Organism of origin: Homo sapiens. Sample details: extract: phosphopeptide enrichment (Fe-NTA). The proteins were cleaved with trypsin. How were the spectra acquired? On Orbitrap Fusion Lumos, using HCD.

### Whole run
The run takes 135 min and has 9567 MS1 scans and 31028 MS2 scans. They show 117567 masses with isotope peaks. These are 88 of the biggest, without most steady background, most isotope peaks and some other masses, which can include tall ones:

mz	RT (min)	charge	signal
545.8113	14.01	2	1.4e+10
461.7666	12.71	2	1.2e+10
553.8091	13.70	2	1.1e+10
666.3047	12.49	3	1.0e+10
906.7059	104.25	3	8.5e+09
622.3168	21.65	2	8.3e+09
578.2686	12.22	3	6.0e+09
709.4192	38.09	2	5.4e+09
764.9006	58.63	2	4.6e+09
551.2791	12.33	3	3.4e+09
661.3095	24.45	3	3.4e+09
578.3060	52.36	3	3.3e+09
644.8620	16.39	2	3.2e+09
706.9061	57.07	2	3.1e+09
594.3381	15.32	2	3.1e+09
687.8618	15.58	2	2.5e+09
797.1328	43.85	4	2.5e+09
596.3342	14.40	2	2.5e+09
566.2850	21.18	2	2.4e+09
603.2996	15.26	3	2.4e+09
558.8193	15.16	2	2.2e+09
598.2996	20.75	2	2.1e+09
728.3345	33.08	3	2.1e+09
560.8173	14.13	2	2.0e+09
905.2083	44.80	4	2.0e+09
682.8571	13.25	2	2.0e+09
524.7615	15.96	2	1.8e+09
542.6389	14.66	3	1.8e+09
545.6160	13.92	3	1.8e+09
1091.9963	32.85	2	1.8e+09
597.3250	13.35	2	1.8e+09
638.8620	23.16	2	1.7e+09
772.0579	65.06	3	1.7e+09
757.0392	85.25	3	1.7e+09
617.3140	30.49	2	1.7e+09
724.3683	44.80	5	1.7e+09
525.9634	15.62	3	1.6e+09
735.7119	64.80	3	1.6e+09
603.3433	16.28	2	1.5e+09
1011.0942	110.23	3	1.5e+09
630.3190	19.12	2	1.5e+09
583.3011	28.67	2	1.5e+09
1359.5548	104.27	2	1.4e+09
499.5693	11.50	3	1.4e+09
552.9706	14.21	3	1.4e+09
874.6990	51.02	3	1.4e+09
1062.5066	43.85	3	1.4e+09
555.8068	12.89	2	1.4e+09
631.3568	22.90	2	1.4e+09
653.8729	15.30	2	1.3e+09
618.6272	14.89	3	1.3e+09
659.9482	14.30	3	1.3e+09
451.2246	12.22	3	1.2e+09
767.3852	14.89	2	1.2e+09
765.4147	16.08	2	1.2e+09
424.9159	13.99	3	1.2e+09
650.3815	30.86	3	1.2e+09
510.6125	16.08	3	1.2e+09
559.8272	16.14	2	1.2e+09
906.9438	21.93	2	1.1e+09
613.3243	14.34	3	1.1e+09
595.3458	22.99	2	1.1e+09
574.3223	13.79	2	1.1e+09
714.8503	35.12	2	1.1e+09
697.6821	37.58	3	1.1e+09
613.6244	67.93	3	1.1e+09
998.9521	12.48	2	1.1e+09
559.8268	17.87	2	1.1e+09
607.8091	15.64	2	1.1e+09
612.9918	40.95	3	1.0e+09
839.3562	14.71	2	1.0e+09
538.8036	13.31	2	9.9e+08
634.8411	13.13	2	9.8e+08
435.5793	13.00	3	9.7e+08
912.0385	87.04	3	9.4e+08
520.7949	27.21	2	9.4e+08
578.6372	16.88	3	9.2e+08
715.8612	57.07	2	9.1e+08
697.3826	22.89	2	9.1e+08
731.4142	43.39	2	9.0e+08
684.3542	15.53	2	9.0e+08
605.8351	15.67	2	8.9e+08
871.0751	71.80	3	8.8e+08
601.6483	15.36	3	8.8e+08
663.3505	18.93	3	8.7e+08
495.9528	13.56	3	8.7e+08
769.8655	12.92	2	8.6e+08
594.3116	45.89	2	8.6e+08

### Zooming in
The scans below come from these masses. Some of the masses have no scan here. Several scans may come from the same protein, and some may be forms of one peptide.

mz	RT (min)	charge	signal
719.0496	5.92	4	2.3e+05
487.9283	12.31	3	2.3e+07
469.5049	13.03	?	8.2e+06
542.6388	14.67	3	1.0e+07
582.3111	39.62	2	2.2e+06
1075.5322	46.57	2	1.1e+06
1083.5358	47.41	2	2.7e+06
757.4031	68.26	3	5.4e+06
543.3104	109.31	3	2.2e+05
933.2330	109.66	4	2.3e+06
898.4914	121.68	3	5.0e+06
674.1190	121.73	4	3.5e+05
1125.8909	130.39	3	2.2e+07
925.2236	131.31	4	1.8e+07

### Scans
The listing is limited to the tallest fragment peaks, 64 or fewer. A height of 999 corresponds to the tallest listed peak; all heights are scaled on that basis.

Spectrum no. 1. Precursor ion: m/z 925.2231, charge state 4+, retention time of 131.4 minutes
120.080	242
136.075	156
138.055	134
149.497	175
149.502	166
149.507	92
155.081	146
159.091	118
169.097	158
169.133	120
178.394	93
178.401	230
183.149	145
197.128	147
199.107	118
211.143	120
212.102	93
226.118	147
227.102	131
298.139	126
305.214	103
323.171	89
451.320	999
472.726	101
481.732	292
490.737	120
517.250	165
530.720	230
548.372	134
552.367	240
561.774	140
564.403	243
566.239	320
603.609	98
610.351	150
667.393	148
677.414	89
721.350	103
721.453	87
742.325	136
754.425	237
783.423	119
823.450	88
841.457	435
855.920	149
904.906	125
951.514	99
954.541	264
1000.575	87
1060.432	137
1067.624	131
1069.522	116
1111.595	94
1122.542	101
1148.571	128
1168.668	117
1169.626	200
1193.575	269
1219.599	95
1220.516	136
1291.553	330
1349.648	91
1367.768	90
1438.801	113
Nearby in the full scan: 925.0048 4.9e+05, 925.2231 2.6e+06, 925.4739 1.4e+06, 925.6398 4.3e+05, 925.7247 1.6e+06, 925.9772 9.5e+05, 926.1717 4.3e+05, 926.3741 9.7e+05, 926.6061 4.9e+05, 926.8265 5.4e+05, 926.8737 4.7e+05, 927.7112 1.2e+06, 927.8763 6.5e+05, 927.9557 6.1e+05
Putative peptide: [+304.2071]-SMS[+79.9663]ETGTAAAPGVSSELLSVAAQTLLSSDTK[+304.2071] - 45%; or [+304.2071]-S[+79.9663]MSETGTAAAPGVSSELLSVAAQTLLSSDTK[+304.2071] - 25%; or [+304.2071]-SMSET[+79.9663]GTAAAPGVSSELLSVAAQTLLSSDTK[+304.2071] - 15%
Fragment annotation, assuming the first: y1 451.320, y2 552.367, y3 667.393, y4 754.425, y5 841.457, y6 954.541, y7 1067.624, y8 1168.668, y10 1367.768, y11 1438.801, b9 1220.516, b10 1291.553, y5-H2O 823.450, b4-H3PO4 721.350, b7-H2O 1060.432, b9-H3PO4 1122.542, b10-H3PO4 1193.575, internal APG 226.118, whole tag 305.214

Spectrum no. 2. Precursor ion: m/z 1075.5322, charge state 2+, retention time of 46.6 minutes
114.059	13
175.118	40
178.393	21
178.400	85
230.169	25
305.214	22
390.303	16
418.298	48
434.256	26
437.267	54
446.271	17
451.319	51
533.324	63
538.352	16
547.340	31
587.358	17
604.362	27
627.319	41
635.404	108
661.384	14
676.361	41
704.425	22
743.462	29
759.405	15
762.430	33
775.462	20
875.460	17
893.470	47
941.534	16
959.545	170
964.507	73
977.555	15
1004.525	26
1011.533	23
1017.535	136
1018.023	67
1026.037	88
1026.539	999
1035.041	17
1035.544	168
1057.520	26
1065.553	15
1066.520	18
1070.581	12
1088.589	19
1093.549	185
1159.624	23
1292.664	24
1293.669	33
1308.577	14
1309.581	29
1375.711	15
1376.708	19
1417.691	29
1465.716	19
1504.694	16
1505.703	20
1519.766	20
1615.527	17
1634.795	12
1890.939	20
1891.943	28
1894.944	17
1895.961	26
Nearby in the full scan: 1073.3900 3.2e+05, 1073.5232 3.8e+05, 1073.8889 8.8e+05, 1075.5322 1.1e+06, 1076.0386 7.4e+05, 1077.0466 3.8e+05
Putative peptide: [+304.2071]-IDAGTMAEPSAS[+79.9663]PSK[+304.2071] - 85%; or other - 15%
Fragment annotation: y1 451.319, y2 538.352, y3 635.404, y7 1057.520, b1 418.298, b2 533.324, b3 604.362, b4 661.384, b5 762.430, b6 893.470, b7 964.507, b8 1093.549, y4-H3PO4 704.425, y5-H3PO4 775.462, y7-H3PO4 959.545, y8-H3PO4 1088.589, y9-H3PO4 1159.624, y13-H3PO4 1519.766, y14-H3PO4 1634.795, b6-H2O 875.460, b12-H3PO4 1417.691, a1 390.303, a8 1065.553, precursor-H3PO4^2 1026.539, whole tag 305.214

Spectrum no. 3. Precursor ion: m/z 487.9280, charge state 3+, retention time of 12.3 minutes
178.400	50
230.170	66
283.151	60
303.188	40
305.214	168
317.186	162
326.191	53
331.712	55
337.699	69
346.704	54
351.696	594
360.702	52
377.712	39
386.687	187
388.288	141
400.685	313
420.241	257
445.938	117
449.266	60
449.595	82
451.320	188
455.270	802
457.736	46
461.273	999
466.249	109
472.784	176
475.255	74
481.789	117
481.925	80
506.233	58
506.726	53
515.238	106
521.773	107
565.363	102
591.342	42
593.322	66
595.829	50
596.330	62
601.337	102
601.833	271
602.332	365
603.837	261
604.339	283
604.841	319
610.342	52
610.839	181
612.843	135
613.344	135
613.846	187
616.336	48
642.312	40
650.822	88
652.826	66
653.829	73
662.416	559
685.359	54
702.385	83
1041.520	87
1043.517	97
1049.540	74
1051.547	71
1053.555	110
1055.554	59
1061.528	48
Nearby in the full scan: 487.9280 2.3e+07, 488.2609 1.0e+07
Putative peptide: [+304.2071]-DGRS[+79.9663]PNK[+304.2071] - 99%
Fragment annotation: y1 451.320, y2 565.363, y3 662.416, y3^2 331.712, y6^2 521.773, b1 420.241, b3^2 317.186, b4^2 400.685, b6^2 506.233, y6-H3PO4^2 472.784, b3-NH3 616.336, b4-H3PO4 702.385, b4-H3PO4^2 351.696, a2 449.266, precursor-H3PO4^3 455.270, precursor-H2O^3 481.925, whole tag 305.214

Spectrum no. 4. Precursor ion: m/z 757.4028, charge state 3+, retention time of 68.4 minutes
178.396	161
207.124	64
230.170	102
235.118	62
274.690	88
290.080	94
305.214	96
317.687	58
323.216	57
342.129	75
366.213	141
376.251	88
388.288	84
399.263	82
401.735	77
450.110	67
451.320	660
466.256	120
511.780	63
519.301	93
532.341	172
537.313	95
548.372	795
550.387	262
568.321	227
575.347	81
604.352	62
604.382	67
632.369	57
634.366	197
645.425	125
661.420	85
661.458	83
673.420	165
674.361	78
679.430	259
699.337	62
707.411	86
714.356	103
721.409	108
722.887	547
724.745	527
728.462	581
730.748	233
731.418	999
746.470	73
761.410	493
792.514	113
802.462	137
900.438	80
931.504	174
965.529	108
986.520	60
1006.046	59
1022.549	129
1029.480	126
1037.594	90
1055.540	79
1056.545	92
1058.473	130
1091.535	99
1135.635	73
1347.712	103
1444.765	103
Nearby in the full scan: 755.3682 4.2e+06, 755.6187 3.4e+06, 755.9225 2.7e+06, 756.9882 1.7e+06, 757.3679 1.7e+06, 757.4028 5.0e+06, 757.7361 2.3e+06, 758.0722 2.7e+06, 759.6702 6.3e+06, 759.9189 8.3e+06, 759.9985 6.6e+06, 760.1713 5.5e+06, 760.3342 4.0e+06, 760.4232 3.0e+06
Putative peptide: [+304.2071]-AGVLT[+79.9663]PPDLGPHPPPPAPR - 99%
Fragment annotation: y5 537.313, y6 634.366, y6^2 317.687, y7 731.418, y7^2 366.213, y9 965.529, y10 1022.549, y10^2 511.780, y11 1135.635, y11^2 568.321, y13 1347.712, y13^2 674.361, y14 1444.765, y14^2 722.887, b1 376.251, b3 532.341, b4 645.425, b5-H3PO4 728.462, b8-H3PO4 1037.594, b12-H3PO4^2 721.409, precursor-H3PO4^3 724.745, internal PH-CO 207.124, internal PH 235.118, whole tag 305.214

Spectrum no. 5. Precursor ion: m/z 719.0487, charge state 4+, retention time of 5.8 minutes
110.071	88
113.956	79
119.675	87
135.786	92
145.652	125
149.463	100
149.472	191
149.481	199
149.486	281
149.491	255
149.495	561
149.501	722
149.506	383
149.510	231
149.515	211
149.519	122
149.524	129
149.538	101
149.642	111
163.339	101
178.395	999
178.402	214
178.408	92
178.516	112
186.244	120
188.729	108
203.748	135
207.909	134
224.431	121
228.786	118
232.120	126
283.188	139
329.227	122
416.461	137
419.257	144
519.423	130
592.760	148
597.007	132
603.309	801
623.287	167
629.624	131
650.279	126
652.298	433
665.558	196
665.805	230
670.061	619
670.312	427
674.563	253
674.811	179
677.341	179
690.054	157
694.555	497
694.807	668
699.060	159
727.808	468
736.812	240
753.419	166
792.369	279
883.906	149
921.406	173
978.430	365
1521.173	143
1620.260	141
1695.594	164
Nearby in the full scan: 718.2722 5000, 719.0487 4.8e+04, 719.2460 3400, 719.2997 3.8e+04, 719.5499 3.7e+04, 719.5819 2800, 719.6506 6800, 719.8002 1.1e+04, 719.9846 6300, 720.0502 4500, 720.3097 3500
Putative peptide: [+304.2071]-NEEDEGHSNSS[+79.9663]PRHS[+79.9663]EAATAQR - 65%; or [+304.2071]-NEEDEGHSNSS[+79.9663]PRHSEAAT[+79.9663]AQR - 20%; or other - 15%
Fragment annotation, assuming the first: y11^2 652.298, b1 419.257, b3 677.341, b4 792.369, b5 921.406, b6 978.430, y11-H3PO4^2 603.309, b8-H2O^2 592.760, b9-NH3^2 650.279, b11-H3PO4^2 736.812, precursor-H3PO4^4 694.555, immonium H 110.071, precursor-H3PO4^4+i 694.807

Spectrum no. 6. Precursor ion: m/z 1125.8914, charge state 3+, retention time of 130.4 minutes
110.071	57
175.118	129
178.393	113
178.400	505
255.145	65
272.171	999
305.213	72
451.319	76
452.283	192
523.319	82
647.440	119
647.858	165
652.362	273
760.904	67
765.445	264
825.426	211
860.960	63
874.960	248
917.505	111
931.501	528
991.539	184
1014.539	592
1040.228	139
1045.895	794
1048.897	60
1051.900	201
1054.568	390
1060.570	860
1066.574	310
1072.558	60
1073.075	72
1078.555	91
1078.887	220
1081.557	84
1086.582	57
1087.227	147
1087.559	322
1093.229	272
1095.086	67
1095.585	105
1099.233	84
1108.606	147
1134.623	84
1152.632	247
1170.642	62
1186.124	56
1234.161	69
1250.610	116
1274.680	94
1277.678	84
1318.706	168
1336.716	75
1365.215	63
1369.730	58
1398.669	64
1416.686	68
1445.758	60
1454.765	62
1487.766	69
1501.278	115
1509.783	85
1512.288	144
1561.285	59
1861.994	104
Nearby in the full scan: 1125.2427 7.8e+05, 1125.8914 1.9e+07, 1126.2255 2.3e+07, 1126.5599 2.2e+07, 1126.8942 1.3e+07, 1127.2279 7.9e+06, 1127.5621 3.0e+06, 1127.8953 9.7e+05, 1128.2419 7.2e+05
Putative peptide: [+304.2071]-FAELPEFRPEEVLPS[+79.9663]PTLQSLATS[+79.9663]PR - 65%; or [+304.2071]-FAELPEFRPEEVLPS[+79.9663]PTLQS[+79.9663]LATSPR - 30%
Fragment annotation, assuming the first: y1 175.118, y2 272.171, y11 1250.610, b1 452.283, b2 523.319, b3 652.362, b4 765.445, b6 991.539, b8^2 647.858, b10^2 760.904, b11^2 825.426, b12^2 874.960, b13 1861.994, b13^2 931.501, y2-NH3 255.145, y11-H3PO4 1152.632, y13-H3PO4 1416.686, b8-NH3 1277.678, b15-H3PO4^2 1014.539, b19-H3PO4^2 1234.161, b22-H3PO4^2 1369.730, precursor-H3PO4^3 1093.229, whole tag 305.213

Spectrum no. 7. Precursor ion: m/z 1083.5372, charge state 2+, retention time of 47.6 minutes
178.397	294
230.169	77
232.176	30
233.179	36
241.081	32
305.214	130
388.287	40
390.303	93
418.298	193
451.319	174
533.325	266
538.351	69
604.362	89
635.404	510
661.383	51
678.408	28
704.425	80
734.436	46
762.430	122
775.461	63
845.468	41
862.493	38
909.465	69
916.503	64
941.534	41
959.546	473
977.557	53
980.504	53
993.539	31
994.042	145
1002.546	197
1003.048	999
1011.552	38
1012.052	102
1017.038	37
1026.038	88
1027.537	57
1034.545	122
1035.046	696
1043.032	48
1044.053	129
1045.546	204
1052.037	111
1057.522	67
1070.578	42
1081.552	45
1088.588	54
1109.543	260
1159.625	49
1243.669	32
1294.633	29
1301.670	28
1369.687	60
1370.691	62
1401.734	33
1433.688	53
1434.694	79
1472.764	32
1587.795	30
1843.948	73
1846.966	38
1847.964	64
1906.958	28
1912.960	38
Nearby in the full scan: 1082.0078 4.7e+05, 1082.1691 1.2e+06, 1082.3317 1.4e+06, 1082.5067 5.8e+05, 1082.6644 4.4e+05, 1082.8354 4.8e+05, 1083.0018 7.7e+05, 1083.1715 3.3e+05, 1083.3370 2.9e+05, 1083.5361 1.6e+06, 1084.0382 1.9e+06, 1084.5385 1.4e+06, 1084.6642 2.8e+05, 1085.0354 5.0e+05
Against scan 2, the neutral mass is about 16.01 Da heavier. Shared peaks include scan 2's b2, b3, b4, b5, y1, y2, y3 and y7. Shifted by that mass: that scan's b6 to 909.465, b7 to 980.504, b8 to 1109.543.
Putative peptide: [+304.2071]-IDAGTM[+15.9949]AEPSAS[+79.9663]PSK[+304.2071] - 98%
Fragment annotation: y1 451.319, y2 538.351, y3 635.404, y7 1057.522, b1 418.298, b2 533.325, b3 604.362, b4 661.383, b5 762.430, b6 909.465, b7 980.504, b8 1109.543, y4-H3PO4 704.425, y5-H3PO4 775.461, y6-H3PO4 862.493, y7-H3PO4 959.546, y8-H3PO4 1088.588, y9-H3PO4 1159.625, b6-CH4SO 845.468, b7-CH4SO 916.503, b8-CH4SO 1045.546, b12-H3PO4 1433.688, a1 390.303, a5 734.436, a8 1081.552, precursor-H3PO4^2 1034.545, whole tag 305.214, b12-H3PO4+i 1434.694

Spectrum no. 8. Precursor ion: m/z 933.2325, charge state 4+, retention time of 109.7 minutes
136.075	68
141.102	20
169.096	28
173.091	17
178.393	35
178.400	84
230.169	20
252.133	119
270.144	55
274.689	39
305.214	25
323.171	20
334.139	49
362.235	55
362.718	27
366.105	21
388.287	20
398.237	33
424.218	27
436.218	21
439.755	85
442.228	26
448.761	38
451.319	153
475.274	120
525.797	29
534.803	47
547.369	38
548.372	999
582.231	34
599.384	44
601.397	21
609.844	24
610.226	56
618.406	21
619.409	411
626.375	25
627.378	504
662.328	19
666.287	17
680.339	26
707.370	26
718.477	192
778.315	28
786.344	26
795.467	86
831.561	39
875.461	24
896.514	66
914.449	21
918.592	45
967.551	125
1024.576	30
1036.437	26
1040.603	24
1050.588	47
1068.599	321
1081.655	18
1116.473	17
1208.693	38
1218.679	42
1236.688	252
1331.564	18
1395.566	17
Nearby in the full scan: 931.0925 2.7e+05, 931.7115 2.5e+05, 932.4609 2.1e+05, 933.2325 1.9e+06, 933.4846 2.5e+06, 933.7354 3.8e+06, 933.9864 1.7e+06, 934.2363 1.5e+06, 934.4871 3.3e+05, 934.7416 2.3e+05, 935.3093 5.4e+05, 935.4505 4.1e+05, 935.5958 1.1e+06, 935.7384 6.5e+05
Putative peptide: [+304.2071]-GPPAPATATPAPTS[+79.9663]PFPSATAGSMTYSLVAPK[+304.2071] - 50%; or [+304.2071]-GPPAPATATPAPTSPFPSATAGS[+79.9663]MTYSLVAPK[+304.2071] - 10%; or [+304.2071]-GPPAPATATPAPTSPFPS[+79.9663]ATAGSMTYSLVAPK[+304.2071] - 10%; or [+304.2071]-GPPAPATATPAPT[+79.9663]SPFPSATAGSMTYSLVAPK[+304.2071] - 5%; or other - 25%
Fragment annotation, assuming the first: y1 451.319, y2 548.372, y2^2 274.689, y3 619.409, y4 718.477, y5 831.561, y6 918.592, y7 1081.655, b1 362.235, b4 627.378, b6 795.467, b7 896.514, b8 967.551, b9 1068.599, b11 1236.688, y3-H2O 601.397, b9-H2O 1050.588, b11-H2O 1218.679, a4 599.384, a9 1040.603, a11 1208.693, internal PA-CO 141.102, internal PA 169.096, internal AT 173.091, internal PAT-H2O 252.133, internal PAT 270.144, internal PTS[+79.9663] 366.105, internal PATAT 442.228, internal PTS[+79.9663]PF 610.226, immonium Y 136.075, whole tag 305.214

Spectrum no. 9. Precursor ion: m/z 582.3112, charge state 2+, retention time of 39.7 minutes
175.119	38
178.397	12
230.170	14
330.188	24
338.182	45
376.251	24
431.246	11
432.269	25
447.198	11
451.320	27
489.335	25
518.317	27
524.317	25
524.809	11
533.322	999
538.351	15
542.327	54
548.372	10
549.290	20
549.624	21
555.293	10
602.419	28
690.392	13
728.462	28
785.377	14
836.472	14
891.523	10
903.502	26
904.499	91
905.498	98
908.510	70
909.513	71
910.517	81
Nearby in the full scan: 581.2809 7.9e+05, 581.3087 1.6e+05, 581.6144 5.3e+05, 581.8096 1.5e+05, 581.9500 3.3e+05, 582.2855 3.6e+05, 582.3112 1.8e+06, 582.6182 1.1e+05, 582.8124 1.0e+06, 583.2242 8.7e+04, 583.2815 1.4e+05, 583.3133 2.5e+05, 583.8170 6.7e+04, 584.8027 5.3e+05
Putative peptide: [+304.2071]-AILGS[+79.9663]YR - 95%
Fragment annotation: y1 175.119, y2 338.182, b1 376.251, b2 489.335, b3 602.419, y6-H3PO4 690.392, b5-H3PO4 728.462, b6-H3PO4 891.523, precursor-H3PO4^2 533.322

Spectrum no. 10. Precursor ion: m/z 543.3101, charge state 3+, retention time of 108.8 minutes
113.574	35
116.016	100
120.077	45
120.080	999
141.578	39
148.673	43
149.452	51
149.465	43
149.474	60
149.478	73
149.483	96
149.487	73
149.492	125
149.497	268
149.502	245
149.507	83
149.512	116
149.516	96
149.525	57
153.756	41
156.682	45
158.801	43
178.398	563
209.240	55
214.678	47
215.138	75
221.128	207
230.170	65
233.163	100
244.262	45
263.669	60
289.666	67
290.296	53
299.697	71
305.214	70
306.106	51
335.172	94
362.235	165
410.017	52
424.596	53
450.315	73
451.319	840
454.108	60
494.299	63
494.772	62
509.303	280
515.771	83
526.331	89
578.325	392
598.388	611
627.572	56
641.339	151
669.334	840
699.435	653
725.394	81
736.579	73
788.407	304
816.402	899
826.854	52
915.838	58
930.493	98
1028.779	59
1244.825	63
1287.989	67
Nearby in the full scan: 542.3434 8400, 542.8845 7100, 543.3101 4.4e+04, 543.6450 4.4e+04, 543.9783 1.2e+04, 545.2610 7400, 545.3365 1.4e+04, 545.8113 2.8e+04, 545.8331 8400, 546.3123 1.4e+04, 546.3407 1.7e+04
Putative peptide: [+304.2071]-GFC[+57.0215]FITFK[+304.2071] - 99%
Fragment annotation: y1 451.319, y2 598.388, y2^2 299.697, y3 699.435, b1 362.235, b2 509.303, b3 669.334, b4 816.402, a3 641.339, a4 788.407, internal IT 215.138, immonium F 120.080, whole tag 305.214

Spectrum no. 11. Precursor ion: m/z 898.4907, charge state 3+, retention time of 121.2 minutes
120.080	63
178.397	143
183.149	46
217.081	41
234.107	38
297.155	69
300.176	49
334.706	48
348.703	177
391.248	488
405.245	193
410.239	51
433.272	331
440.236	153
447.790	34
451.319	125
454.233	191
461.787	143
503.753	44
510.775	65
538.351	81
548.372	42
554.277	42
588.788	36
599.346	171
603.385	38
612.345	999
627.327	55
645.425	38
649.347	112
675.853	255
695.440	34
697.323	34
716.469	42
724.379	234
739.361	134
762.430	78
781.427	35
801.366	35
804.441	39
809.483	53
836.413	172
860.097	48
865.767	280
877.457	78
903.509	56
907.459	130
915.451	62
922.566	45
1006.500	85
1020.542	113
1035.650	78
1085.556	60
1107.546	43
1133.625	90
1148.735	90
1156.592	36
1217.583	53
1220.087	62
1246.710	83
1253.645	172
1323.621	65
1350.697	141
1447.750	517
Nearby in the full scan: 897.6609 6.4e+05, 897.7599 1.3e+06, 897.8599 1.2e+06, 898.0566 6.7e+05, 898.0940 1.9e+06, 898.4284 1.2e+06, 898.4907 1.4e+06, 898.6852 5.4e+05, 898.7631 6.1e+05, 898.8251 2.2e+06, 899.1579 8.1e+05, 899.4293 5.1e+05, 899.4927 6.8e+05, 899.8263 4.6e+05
Putative peptide: [+304.2071]-QPS[+79.9663]PLLLLPPPAGLTSDPGPSVR - 99%
Fragment annotation: y6 612.345, y9 915.451, y11 1085.556, y12 1156.592, y13 1253.645, y13^2 627.327, y14 1350.697, y14^2 675.853, y15 1447.750, y15^2 724.379, b1 433.272, b3 697.323, b5 907.459, b6 1020.542, b7 1133.625, b8 1246.710, b3-H3PO4 599.346, b5-H3PO4 809.483, b6-H3PO4 922.566, b7-H3PO4 1035.650, b8-H3PO4 1148.735, internal LPPP 405.245

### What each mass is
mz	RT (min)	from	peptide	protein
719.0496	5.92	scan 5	[+304.2071]-NEEDEGHSNSS[+79.9663]PRHS[+79.9663]EAATAQR (site uncertain)	HNRNPD
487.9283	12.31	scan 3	[+304.2071]-DGRS[+79.9663]PNK[+304.2071]	CIC
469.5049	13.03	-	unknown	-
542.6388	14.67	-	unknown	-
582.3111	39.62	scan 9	[+304.2071]-AILGS[+79.9663]YR	CIC
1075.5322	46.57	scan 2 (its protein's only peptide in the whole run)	[+304.2071]-IDAGTMAEPSAS[+79.9663]PSK[+304.2071]	C9orf40 (rests on one peptide)
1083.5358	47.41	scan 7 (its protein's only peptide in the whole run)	[+304.2071]-IDAGTM[+15.9949]AEPSAS[+79.9663]PSK[+304.2071]	C9orf40 (rests on one peptide)
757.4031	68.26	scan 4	[+304.2071]-AGVLT[+79.9663]PPDLGPHPPPPAPR	CIC
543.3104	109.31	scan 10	[+304.2071]-GFC[+57.0215]FITFK[+304.2071]	HNRNPD
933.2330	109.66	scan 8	[+304.2071]-GPPAPATATPAPTS[+79.9663]PFPSATAGSMTYSLVAPK[+304.2071] (only a guess)	CIC, if the peptide is right
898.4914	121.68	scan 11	[+304.2071]-QPS[+79.9663]PLLLLPPPAGLTSDPGPSVR	CIC
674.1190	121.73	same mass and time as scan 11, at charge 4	[+304.2071]-QPS[+79.9663]PLLLLPPPAGLTSDPGPSVR	CIC
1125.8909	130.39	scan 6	[+304.2071]-FAELPEFRPEEVLPS[+79.9663]PTLQSLATS[+79.9663]PR (site uncertain)	CIC
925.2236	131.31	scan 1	[+304.2071]-SMS[+79.9663]ETGTAAAPGVSSELLSVAAQTLLSSDTK[+304.2071] (site uncertain)	CIC

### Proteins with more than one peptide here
- Scans 1, 3, 4, 6, 9 and 11: 6 peptides of Protein capicua homolog (CIC, Q96RK0). These scans cover residues 670-688, 778-800, 1097-1103, 1208-1238 and 2268-2300 of its 2517 residues. Scan 8 may belong here too.
- Scans 5 and 10: 2 peptides of Heterogeneous nuclear ribonucleoprotein D0 (HNRNPD, Q14103). These scans cover residues 73-94 and 224-231 of its 355 residues.